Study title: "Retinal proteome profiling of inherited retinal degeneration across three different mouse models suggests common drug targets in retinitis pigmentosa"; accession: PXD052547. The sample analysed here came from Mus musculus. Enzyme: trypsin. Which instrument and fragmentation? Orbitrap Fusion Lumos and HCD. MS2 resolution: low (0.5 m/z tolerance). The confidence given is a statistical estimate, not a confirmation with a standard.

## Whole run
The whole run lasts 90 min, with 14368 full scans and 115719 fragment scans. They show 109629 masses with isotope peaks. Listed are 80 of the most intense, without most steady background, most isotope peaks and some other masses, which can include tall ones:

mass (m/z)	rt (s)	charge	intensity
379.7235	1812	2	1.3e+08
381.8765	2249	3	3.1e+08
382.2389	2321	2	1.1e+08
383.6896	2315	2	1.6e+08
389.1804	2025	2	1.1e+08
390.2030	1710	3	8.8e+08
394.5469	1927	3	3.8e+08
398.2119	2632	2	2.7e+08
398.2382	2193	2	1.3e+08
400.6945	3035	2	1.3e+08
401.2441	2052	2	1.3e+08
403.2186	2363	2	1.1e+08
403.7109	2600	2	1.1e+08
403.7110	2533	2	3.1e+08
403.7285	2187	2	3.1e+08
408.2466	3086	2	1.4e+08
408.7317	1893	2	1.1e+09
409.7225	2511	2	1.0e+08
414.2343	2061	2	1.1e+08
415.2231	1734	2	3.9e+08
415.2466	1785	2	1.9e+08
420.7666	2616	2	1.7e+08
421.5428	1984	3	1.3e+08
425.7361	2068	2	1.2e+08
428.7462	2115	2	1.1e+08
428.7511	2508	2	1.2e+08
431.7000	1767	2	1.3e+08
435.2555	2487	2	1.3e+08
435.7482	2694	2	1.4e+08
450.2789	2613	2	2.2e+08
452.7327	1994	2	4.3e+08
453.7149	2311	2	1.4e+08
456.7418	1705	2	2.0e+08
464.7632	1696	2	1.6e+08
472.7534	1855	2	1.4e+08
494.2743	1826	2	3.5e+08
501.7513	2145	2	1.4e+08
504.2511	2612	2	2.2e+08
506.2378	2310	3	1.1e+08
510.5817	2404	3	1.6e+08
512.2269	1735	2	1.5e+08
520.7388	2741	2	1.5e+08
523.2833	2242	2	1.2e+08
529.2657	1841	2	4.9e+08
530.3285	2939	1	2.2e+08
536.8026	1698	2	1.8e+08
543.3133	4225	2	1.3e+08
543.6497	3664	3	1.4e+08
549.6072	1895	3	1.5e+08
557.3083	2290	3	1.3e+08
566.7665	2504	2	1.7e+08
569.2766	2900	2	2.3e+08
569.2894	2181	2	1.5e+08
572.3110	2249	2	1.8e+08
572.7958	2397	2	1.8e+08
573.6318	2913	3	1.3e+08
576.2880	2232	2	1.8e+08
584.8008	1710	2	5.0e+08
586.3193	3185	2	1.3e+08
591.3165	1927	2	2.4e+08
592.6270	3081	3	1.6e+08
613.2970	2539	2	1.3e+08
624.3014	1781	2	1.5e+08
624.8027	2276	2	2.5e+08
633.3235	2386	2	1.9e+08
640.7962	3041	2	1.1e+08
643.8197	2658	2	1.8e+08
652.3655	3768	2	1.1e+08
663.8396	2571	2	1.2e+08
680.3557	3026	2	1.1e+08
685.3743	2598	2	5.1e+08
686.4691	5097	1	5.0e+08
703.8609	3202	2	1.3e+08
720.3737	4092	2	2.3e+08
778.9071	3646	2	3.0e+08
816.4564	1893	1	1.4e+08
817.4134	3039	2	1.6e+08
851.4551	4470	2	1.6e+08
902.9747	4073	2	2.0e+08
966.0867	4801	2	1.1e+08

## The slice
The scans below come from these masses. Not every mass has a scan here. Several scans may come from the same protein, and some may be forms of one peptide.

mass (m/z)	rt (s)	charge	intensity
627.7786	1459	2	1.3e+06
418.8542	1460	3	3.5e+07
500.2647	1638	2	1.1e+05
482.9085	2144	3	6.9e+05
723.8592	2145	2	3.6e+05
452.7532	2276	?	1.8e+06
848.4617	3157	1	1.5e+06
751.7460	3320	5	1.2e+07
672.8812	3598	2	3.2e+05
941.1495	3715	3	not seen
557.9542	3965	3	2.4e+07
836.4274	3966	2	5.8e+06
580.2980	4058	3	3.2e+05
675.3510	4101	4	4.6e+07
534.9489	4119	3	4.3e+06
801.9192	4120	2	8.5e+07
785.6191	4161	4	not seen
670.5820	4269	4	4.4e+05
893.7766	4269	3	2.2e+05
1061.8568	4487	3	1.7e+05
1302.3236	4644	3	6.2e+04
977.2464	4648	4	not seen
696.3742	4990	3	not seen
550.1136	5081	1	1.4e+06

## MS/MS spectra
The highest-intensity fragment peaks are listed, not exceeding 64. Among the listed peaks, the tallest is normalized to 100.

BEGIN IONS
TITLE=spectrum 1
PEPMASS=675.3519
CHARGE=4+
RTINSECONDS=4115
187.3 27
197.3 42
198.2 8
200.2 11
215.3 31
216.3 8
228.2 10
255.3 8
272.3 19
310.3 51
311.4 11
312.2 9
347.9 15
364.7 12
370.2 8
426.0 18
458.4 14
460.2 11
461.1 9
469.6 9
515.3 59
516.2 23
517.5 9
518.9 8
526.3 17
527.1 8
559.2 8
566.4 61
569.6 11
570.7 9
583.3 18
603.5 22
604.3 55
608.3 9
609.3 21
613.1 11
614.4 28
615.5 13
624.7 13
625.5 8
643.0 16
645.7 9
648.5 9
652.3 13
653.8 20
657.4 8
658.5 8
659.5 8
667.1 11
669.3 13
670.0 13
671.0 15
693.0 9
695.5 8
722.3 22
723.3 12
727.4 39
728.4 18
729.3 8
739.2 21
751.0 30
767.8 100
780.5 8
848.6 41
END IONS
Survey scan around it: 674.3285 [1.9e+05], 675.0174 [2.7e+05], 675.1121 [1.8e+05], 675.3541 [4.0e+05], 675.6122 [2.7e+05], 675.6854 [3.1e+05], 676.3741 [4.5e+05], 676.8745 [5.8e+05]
What each peak is: y3 +WPR 458.4; y4 +G 515.3; y5 +V 614.4; y6 +L 727.4; y14++ 767.8; b6 609.3; b7 +I 722.3; b8++ +Q 426.0; b11++ +SGG 526.3; y2 or b3 272.3; y4 M+1 516.2; y5 M+1 615.5; b7 M+1 723.3; y6 M+1 728.4
Possible sequences:
1. DGVSHLIQSGGLGGLQHN[+0.9840]TVLVGWPR, very low
2. DGVSHLIQSGGLGGLQ[+0.9840]HNTVLVGWPR, very low
3. DGVSHLIQ[+0.9840]SGGLGGLQHNTVLVGWPR, very low
4. DGVSHLIQSGGLGGLQHNTVLVGWPR isolated at M+1, very low
Source protein: Solute carrier family 12 member 5 (Slc12a5, Q91V14)

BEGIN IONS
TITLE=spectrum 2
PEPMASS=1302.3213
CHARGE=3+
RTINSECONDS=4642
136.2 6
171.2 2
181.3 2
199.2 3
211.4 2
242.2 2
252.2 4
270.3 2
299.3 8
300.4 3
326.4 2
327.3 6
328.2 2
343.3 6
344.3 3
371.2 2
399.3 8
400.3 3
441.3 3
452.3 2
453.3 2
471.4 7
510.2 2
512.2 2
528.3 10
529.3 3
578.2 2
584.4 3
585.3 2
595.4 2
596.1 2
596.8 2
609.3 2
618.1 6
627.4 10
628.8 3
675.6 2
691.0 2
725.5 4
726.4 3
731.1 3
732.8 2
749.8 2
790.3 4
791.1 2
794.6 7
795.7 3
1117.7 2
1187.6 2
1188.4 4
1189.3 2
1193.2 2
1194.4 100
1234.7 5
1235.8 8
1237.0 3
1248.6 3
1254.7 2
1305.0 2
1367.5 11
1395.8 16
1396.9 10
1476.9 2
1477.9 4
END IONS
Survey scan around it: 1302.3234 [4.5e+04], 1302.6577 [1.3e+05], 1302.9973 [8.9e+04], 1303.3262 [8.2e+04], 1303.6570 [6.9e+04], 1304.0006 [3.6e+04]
What each peak is: y3 +PVK 343.3; y4 +K 471.4; y5 +I 584.4; y7 +PI 794.6; y11 1234.7; y11++ 618.1; y26++ 1476.9; b2 +YY 327.3; b6 725.5; y7 M+1 795.7
Possible sequences:
1. YYPTAEEVYGPEVETIVQEEDTQPLTEPIIKPVK, fairly high
Source protein: 116 kDa U5 small nuclear ribonucleoprotein component (Eftud2, O08810)

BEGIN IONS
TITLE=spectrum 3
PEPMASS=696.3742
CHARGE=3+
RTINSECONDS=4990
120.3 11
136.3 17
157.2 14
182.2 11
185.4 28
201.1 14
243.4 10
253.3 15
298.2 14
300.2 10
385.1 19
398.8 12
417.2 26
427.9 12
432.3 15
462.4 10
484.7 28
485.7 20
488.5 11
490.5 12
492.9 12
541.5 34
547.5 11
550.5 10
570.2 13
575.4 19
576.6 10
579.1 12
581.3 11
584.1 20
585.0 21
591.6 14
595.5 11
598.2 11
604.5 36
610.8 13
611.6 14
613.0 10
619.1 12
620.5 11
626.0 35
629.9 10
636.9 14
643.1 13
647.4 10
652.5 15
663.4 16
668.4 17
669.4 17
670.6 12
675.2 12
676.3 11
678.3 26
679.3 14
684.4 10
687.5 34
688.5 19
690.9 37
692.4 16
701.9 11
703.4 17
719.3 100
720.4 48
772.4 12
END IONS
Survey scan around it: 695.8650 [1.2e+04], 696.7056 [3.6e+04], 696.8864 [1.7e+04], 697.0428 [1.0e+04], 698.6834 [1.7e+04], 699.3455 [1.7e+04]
What each peak is: y4 432.3; y5 +D 547.5; y6 +G 604.5; y7 +D 719.3; b2 +AI 185.4; b4++ +EK[+43.0058] 243.4; b6 +LA 669.4; b7++ +V 385.1; b10++ +EAL 541.5; b11++ +S 585.0; a2 or y1-H2O 157.2; y7 M+1 720.4
Possible sequences:
1. AIEK[+43.0058]LAVEALSSLDGDLSGR, fairly high
Source protein: Creatine kinase B-type (Ckb, Q04447)

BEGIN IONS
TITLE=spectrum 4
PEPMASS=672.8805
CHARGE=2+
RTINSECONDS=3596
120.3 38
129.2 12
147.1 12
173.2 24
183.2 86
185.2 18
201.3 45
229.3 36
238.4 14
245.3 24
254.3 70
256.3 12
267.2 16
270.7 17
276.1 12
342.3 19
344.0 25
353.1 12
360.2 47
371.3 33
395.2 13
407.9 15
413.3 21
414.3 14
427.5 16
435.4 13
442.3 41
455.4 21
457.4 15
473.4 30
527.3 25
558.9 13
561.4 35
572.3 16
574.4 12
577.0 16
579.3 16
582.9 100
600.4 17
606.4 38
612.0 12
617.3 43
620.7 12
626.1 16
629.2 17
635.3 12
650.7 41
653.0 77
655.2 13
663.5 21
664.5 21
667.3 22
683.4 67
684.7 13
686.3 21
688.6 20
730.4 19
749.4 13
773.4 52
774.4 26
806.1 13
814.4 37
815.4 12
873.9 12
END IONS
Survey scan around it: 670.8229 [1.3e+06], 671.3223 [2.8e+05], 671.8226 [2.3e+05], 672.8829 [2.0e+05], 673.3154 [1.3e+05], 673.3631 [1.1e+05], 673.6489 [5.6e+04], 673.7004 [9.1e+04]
What each peak is: y1 +K 147.1; y5 617.3; y7 +GV 773.4; y10++ +MIV 558.9; b2 +EV 229.3; b3 +M 360.2; b4 +I 473.4; b5 +V 572.3; y1-H2O 129.2; y3-H2O 413.3; b3-H2O 342.3; b4-H2O 455.4; a2 201.3; y7 M+1 774.4
Possible sequences:
1. EVMIVGVGEK[+43.0058]IK, medium
2. EVMIVGVGEKIK[+43.0058], very low
Source protein: ATP synthase F(1) complex subunit gamma, mitochondrial (Atp5f1c, Q91VR2)

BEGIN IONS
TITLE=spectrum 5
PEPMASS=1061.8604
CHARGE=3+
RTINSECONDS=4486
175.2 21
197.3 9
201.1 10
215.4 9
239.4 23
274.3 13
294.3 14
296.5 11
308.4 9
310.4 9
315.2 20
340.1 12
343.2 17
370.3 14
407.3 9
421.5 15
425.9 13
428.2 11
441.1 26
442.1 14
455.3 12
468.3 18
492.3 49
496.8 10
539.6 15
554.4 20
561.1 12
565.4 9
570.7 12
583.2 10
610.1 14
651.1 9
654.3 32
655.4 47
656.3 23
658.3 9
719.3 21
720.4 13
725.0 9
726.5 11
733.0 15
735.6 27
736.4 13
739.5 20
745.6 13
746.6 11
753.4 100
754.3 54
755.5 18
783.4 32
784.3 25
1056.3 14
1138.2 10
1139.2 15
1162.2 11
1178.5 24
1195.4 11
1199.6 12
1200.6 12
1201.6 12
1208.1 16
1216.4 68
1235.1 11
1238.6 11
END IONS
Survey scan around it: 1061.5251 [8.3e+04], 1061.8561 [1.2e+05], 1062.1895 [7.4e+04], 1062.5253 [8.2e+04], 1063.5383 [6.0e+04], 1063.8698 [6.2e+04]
What each peak is: y1 +R 175.2; y2 +V 274.3; y4 +AM[+15.9949] 492.3; y5 +Y 655.4; y6 +Q 783.4; b4 468.3; b6 +DA 654.3; b7 +V 753.4; b8++ +P 425.9; b22++ 1200.6; y5 M+1 656.3; b7 M+1 754.3
Possible sequences:
1. THTQDAVPLTLGQEFSGYVQQVQYAM[+15.9949]VR isolated at M+1, low
2. THTQDAVPLTLGQEFSGYVQ[+0.9840]QVQYAM[+15.9949]VR, very low
3. THTQDAVPLTLGQEFSGYVQQVQ[+0.9840]YAM[+15.9949]VR, very low
4. THTQDAVPLTLGQEFSGYVQQ[+0.9840]VQYAM[+15.9949]VR, very low
Source protein: Fumarate hydratase, mitochondrial (Fh, P97807)

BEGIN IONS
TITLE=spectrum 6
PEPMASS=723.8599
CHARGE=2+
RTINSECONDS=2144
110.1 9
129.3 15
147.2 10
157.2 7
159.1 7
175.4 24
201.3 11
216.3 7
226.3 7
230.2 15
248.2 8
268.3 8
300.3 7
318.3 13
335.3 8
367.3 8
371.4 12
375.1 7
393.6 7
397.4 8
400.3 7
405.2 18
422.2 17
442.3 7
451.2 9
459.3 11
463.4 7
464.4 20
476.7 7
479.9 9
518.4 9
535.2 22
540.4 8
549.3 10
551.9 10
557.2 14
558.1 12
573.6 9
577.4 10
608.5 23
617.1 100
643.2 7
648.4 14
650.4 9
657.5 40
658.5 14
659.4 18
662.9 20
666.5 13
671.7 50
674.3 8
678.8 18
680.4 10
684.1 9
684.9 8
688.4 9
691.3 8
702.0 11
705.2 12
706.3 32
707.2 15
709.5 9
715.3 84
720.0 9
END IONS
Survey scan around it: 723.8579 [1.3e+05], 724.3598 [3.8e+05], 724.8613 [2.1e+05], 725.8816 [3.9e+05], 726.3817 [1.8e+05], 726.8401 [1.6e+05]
What each peak is: y1 +R 175.4; y2 +C[+57.0215] 335.3; y3 +S 422.2; y4 +L 535.2; y5 +I 648.4; y10++ 617.1; b3 +VDR 371.4; b5 +GE 557.2; b6 +N 671.7; y1-H2O 157.2; y3-NH3 405.2; b5-NH3 540.4; a4 400.3; precursor-H2O++ 715.3
Possible sequences:
1. VDRGENQILSC[+57.0215]R, high
Source protein: Urea transporter 1 (Slc14a1, Q8VHL0)

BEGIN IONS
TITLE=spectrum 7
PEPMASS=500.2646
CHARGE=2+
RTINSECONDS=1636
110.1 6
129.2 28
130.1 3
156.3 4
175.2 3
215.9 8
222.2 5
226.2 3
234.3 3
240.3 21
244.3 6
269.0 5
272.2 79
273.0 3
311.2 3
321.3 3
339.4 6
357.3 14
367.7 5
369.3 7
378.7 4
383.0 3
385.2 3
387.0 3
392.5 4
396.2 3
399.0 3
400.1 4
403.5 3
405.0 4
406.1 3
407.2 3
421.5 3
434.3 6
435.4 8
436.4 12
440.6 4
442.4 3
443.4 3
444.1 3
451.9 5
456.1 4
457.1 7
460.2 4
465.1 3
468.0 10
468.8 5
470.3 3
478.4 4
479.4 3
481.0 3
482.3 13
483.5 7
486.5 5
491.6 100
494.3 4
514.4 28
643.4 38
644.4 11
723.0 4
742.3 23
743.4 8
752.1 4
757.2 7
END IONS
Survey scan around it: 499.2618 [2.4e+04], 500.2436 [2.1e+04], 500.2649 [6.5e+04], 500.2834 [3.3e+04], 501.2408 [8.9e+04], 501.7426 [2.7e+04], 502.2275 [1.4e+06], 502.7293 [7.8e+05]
What each peak is: y1 +R 175.2; y2 +P 272.2; y6 514.4; y7 +E 643.4; y8 +V 742.3; b3 +EKV 357.3; y3-H2O 311.2; b2-H2O 240.3; precursor-H2O++ 491.6; y7 M+1 644.4; y8 M+1 743.4
Possible sequences:
1. EKVEGGAGPR, high
Source protein: MAP kinase-activating death domain protein (Madd, Q80U28)

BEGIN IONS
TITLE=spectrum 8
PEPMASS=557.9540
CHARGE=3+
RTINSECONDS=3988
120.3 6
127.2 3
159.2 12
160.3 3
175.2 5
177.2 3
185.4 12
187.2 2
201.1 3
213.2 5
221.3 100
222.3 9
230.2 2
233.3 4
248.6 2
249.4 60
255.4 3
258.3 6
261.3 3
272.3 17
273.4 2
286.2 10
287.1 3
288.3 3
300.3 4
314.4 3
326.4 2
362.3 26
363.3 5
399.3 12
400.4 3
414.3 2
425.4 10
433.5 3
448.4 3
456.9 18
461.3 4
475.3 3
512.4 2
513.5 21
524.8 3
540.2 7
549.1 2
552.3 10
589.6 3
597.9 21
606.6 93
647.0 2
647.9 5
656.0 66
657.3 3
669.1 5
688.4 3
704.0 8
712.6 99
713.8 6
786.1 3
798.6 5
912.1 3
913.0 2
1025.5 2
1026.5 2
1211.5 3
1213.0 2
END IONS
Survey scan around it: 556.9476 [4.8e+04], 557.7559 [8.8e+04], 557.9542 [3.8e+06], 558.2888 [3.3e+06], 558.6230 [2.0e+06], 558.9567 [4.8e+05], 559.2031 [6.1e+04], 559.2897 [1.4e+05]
What each peak is: y1 +R 175.2; y2 +L 288.3; y3 +H 425.4; y3++ 213.2; y4 +D 540.2; y6 +EE 798.6; y7++ +N 456.9; y8 +I 1025.5; y8++ 513.5; y9++ +W 606.6; y10++ +V 656.0; y11++ +L 712.6; y12++ +F 786.1; b2 +TF 249.4; b3 +L 362.3; b4 +V 461.3; a2 221.3; precursor-H2O+++ 552.3; F immonium 120.3; W immonium 159.2; b3 M+1 363.3
Possible sequences:
1. TFLVWINEEDHLR, high
Source protein: Creatine kinase B-type (Ckb, Q04447)

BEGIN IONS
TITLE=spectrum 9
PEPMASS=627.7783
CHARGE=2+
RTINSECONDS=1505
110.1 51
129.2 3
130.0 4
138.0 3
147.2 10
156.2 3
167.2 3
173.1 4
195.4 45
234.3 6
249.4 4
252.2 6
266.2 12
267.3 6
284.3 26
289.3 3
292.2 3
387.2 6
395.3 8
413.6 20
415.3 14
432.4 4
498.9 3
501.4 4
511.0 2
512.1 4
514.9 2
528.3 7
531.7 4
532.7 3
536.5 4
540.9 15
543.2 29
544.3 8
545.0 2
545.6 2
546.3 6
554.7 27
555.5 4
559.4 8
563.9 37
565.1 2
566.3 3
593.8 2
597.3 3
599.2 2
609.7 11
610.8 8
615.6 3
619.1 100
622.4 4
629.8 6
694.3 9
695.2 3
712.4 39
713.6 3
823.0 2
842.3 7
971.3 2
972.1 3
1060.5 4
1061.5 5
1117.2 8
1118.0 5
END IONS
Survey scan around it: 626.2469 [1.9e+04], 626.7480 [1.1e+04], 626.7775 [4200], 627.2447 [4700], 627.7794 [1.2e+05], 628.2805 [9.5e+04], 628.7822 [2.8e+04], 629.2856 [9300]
What each peak is: y1 +K 147.2; y2 +H 284.3; y3 +E 413.6; y4 +D 528.3; y6 +PS 712.4; y9 +GYQ 1060.5; y10++ +G 559.4; b2 +HG 195.4; b3 +G 252.2; b4 +Y 415.3; b5 +Q 543.2; b10++ 554.7; y1-H2O 129.2; y2-H2O 266.2; y3-H2O 395.3; y5-H2O 597.3; y6-H2O 694.3; b3-H2O 234.3; b6-H2O 622.4; a2 167.2; a4 387.2; precursor-H2O++ 619.1; b5 M+1 544.3; y6-H2O M+1 695.2
Possible sequences:
1. HGGYQPSDEHK, high
Source protein: Creatine kinase B-type (Ckb, Q04447)

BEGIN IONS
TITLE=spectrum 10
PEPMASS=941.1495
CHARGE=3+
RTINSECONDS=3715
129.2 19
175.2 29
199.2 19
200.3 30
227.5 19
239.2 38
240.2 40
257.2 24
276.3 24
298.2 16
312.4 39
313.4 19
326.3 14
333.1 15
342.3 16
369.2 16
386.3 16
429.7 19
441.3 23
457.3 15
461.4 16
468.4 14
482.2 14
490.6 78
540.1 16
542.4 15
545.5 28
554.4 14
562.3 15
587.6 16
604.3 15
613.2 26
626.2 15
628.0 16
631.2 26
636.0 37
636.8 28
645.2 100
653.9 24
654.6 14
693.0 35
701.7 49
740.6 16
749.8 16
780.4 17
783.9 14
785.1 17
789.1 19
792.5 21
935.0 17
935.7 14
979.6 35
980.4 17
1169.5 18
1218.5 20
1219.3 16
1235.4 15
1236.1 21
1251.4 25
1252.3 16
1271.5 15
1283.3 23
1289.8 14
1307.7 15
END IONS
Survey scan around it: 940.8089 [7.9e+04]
What each peak is: y1 +R 175.2; y2 +H 312.4; y3 +E 441.3; y8 979.6; y8++ 490.6; y9++ +Q 554.4; y11++ +AQ 653.9; b2 +QK 257.2; b2++ 129.2; b3 +E 386.3; b10++ 587.6; b11++ +D 645.2; b12++ +L 701.7; b2-H2O 239.2; b2-NH3 240.2; b3-NH3 369.2; a4 457.3; precursor-H2O+++ 935.0
Possible sequences:
1. QKEVNENFAIDLIAQQPVNEVEHR isolated at M+1, very low
2. QKEVN[+0.9840]ENFAIDLIAQQPVNEVEHR, very low
3. QKEVNEN[+0.9840]FAIDLIAQQPVNEVEHR, very low
4. QKEVNENFAIDLIAQ[+0.9840]QPVNEVEHR, very low
Source protein: NADH dehydrogenase [ubiquinone] iron-sulfur protein 6, mitochondrial (Ndufs6, P52503), if the peptide is right

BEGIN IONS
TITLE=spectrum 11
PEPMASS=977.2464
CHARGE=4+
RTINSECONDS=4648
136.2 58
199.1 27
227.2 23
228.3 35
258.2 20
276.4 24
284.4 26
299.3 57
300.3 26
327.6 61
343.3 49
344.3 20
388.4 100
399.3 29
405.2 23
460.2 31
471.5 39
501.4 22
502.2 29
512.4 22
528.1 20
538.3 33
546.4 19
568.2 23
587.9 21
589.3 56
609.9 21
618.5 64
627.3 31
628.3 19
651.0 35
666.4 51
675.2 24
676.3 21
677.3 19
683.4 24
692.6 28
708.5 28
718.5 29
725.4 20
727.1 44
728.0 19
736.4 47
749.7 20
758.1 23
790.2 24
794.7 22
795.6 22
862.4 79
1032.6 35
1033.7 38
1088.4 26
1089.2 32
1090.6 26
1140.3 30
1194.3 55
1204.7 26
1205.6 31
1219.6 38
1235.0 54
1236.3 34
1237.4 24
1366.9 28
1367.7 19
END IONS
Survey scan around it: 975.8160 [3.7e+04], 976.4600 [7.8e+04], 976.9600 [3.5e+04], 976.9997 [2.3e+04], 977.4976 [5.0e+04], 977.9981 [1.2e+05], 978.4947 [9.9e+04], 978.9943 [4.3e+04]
What each peak is: y3 +PVK 343.3; y4 +K 471.5; y7 +PII 794.7; y11 1235.0; y14++ +DTQ 790.2; y18++ 1032.6; y19++ +I 1089.2; y24++ 1366.9; b6 725.4; y2-H2O 228.3; b19-H2O++ 1090.6; a2 299.3; Y immonium 136.2
Possible sequences:
1. YYPTAEEVYGPEVETIVQEEDTQPLTEPIIKPVK isolated at M+1, medium
Source protein: 116 kDa U5 small nuclear ribonucleoprotein component (Eftud2, O08810), if the peptide is right

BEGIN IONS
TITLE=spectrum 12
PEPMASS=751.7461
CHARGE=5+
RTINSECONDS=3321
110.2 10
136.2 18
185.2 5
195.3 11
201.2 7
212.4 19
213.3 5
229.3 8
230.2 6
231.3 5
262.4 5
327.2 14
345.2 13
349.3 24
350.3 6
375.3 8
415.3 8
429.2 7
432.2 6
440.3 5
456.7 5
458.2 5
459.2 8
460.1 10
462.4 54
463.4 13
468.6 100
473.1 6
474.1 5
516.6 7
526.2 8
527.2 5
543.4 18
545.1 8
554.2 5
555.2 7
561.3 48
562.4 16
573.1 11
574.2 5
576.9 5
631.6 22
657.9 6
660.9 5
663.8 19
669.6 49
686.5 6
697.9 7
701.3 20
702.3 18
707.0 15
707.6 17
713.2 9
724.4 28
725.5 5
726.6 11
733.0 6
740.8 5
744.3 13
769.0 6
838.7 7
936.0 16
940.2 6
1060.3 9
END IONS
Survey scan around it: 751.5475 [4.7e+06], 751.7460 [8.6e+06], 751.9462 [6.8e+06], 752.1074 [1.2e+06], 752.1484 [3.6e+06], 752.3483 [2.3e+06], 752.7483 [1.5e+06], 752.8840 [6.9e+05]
What each peak is: y2 +SR 262.4; y3 +S 349.3; y4 +L 462.4; y5 +V 561.3; y6 +Y 724.4; y7 +N 838.7; y8++ +P 468.6; b2 +HG 195.3; b4 +GY 415.3; b5 +Q 543.4; b17+++ 631.6; b19++ +NL 1060.3; b12++ or b18+++ 669.6; H immonium 110.2; Y immonium 136.2; y3 M+1 350.3; y4 M+1 463.4; y5 M+1 562.4; y6 M+1 725.5
Possible sequences:
1. HGGYQPSDEHKTDLNPDNLQGGDDLDPNYVLSSR isolated at M+1, low
2. HGGYQPSDEHKTDLNPDNLQGGDDLDPN[+0.9840]YVLSSR, very low
3. HGGYQPSDEHKTDLN[+0.9840]PDNLQGGDDLDPNYVLSSR, very low
4. HGGYQPSDEHKTDLNPDN[+0.9840]LQGGDDLDPNYVLSSR, very low
Source protein: Creatine kinase B-type (Ckb, Q04447), if the peptide is right

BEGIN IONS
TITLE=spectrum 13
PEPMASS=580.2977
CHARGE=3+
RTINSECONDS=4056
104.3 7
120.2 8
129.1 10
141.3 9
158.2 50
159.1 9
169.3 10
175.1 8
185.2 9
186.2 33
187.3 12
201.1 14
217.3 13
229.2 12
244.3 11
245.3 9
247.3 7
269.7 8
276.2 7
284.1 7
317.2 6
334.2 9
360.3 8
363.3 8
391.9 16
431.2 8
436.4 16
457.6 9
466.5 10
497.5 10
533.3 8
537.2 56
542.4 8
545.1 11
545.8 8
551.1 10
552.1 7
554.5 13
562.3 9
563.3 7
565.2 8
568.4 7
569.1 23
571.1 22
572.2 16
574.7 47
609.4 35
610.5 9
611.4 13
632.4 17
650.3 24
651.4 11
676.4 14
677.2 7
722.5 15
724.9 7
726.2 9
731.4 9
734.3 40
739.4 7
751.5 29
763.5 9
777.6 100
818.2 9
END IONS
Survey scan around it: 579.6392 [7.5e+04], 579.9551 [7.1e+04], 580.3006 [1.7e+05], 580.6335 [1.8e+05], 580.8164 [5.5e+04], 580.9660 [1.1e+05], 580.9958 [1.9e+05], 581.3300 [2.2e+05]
What each peak is: y1 +R 175.1; y3 +FN 436.4; y4 +T 537.2; y5 +L 650.3; y6 +T 751.5; y9++ +DKL 554.5; y11++ +MI 676.4; y12++ +D 734.3; y13++ +S 777.6; y14+++ +A 542.4; b2 +NA 186.2; b13++ 726.2; y12-H2O++ 724.9; a2 158.2; a4 360.3; b6 or y5-H2O 632.4; precursor-H2O+++ 574.7; M immonium 104.3; F immonium 120.2; y5 M+1 651.4
Possible sequences:
1. NASDMIDKLTLTFNR, high
Source protein: ATP synthase F(1) complex subunit gamma, mitochondrial (Atp5f1c, Q91VR2)

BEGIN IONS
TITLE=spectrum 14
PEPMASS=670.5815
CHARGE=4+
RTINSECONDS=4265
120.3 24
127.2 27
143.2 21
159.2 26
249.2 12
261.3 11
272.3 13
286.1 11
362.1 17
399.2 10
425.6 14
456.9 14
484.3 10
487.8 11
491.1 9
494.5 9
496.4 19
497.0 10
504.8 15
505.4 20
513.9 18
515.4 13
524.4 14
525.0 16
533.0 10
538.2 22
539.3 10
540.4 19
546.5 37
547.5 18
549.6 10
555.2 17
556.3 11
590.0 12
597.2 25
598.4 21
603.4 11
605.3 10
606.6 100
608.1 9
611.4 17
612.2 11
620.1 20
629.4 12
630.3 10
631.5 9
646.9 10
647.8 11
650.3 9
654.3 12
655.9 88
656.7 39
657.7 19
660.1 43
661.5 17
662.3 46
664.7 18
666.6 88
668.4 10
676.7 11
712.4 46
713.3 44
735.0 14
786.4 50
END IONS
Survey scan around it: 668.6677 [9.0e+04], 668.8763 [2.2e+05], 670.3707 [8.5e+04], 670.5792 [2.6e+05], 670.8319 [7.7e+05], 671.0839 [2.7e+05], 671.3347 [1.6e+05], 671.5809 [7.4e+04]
Against scan 8, the neutral mass is about 1007.46 Da heavier. Recurring here: that scan's y4, y10++, y11++ and y12++.
What each peak is: y4 540.4; y10++ 655.9; y11++ +L 712.4; y12++ +F 786.4; b6++ 362.1; b12++ 735.0; W immonium 159.2
Possible sequences:
1. GIWHNDNK[+43.0058]TFLVWINEEDHLR, fairly high
Source protein: Creatine kinase B-type (Ckb, Q04447)

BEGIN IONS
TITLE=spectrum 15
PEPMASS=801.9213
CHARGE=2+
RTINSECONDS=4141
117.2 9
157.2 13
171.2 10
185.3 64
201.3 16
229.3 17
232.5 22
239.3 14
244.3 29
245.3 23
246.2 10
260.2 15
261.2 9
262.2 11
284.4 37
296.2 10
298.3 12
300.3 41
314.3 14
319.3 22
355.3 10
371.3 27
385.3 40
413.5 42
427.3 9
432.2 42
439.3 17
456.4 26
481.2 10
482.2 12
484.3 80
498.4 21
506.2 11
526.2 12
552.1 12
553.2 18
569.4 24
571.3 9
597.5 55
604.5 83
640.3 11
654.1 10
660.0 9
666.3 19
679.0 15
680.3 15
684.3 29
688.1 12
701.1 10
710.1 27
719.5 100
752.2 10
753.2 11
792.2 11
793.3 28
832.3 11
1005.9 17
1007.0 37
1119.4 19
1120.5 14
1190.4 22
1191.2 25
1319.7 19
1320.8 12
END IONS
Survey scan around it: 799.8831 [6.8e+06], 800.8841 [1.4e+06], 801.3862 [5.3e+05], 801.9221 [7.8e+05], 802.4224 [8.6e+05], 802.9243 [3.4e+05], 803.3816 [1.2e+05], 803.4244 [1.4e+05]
Relative to scan 3, this peptide measures about 484.27 Da lighter. Shared peaks include that scan's y4, y6 and y7. Moved by the same mass: scan 3's b6 to 185.3 (b2 here).
What each peak is: y3 +SGR 319.3; y4 +L 432.2; y6 +GD 604.5; y7 +D 719.5; y13 1319.7; y14++ +V 710.1; b2 +LA 185.3; b3 +V 284.4; b4 +E 413.5; b5 +A 484.3; b6 +L 597.5; b7 +S 684.3; a4 385.3; a5 456.4; a6 569.4; a2 or y1-H2O 157.2; precursor-H2O++ 793.3; y13 M+1 1320.8
Possible sequences:
1. LAVEALSSLDGDLSGR, high
Source protein: Creatine kinase B-type (Ckb, Q04447)

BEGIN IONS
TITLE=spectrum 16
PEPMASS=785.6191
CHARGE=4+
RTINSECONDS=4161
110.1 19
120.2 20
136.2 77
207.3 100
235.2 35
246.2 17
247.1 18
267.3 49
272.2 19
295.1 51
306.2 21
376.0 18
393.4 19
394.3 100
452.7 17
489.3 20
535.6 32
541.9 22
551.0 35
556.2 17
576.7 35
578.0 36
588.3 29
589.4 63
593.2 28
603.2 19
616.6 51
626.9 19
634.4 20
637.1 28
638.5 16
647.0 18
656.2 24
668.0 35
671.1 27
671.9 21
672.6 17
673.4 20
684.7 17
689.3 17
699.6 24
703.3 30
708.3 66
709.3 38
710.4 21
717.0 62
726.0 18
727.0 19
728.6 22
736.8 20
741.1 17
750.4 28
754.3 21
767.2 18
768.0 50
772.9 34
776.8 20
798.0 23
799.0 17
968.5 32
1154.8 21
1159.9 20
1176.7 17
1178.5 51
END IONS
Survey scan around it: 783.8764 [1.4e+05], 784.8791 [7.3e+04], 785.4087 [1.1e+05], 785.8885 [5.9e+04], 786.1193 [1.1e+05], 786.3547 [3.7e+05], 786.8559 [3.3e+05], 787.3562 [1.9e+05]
What each peak is: y13++ 717.0; b2 +AY 235.2; b3 +A 306.2; b6 +ANS 578.0; b10++ 551.0; b11++ +M 616.6; b13++ +LA 708.3; H immonium 110.1; F immonium 120.2; Y immonium 136.2
Possible sequences:
1. AYAANSHQEQMLAQYVESFTQGSIEAHK isolated at M+1, very low
2. AYAANSHQEQMLAQYVESFTQ[+0.9840]GSIEAHK, very low
3. AYAAN[+0.9840]SHQEQMLAQYVESFTQGSIEAHK, very low
Source protein: Dipeptidyl peptidase 3 (Dpp3, Q99KK7), if the peptide is right

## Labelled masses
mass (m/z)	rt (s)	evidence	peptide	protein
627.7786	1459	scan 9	HGGYQPSDEHK	Ckb
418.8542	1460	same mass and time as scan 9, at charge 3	HGGYQPSDEHK	Ckb
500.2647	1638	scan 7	EKVEGGAGPR	Madd
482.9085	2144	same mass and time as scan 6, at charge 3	VDRGENQILSC[+57.0215]R	Slc14a1
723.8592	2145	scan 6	VDRGENQILSC[+57.0215]R	Slc14a1
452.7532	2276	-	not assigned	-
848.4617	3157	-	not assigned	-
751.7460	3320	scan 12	HGGYQPSDEHKTDLNPDNLQGGDDLDPNYVLSSR isolated at M+1 (only a guess)	Ckb, if the peptide is right
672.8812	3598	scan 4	EVMIVGVGEK[+43.0058]IK (site uncertain)	Atp5f1c
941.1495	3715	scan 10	QKEVNENFAIDLIAQQPVNEVEHR isolated at M+1 (only a guess)	Ndufs6, if the peptide is right
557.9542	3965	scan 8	TFLVWINEEDHLR	Ckb
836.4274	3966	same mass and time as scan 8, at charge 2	TFLVWINEEDHLR	Ckb
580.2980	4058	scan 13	NASDMIDKLTLTFNR	Atp5f1c
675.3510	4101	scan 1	DGVSHLIQSGGLGGLQHN[+0.9840]TVLVGWPR (modification uncertain)	Slc12a5
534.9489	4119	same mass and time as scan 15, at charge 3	LAVEALSSLDGDLSGR	Ckb
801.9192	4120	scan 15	LAVEALSSLDGDLSGR	Ckb
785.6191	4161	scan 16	AYAANSHQEQMLAQYVESFTQGSIEAHK isolated at M+1 (only a guess)	Dpp3, if the peptide is right
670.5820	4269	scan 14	GIWHNDNK[+43.0058]TFLVWINEEDHLR	Ckb
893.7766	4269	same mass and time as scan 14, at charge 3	GIWHNDNK[+43.0058]TFLVWINEEDHLR	Ckb
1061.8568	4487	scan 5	THTQDAVPLTLGQEFSGYVQQVQYAM[+15.9949]VR isolated at M+1 (modification uncertain)	Fh
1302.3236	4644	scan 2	YYPTAEEVYGPEVETIVQEEDTQPLTEPIIKPVK	Eftud2
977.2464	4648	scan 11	YYPTAEEVYGPEVETIVQEEDTQPLTEPIIKPVK isolated at M+1 (uncertain)	Eftud2, if the peptide is right
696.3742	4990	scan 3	AIEK[+43.0058]LAVEALSSLDGDLSGR	Ckb
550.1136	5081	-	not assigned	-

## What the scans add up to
- Scans 3, 8, 9, 14 and 15: 5 peptides of Creatine kinase B-type (Ckb, Q04447). These scans cover residues 97-107, 153-172 and 216-236 of its 381 residues. Scan 12 may belong here too.
- Scans 4 and 13: 2 peptides of ATP synthase F(1) complex subunit gamma, mitochondrial (Atp5f1c, Q91VR2). These scans cover residues 127-138 and 263-277 of its 298 residues.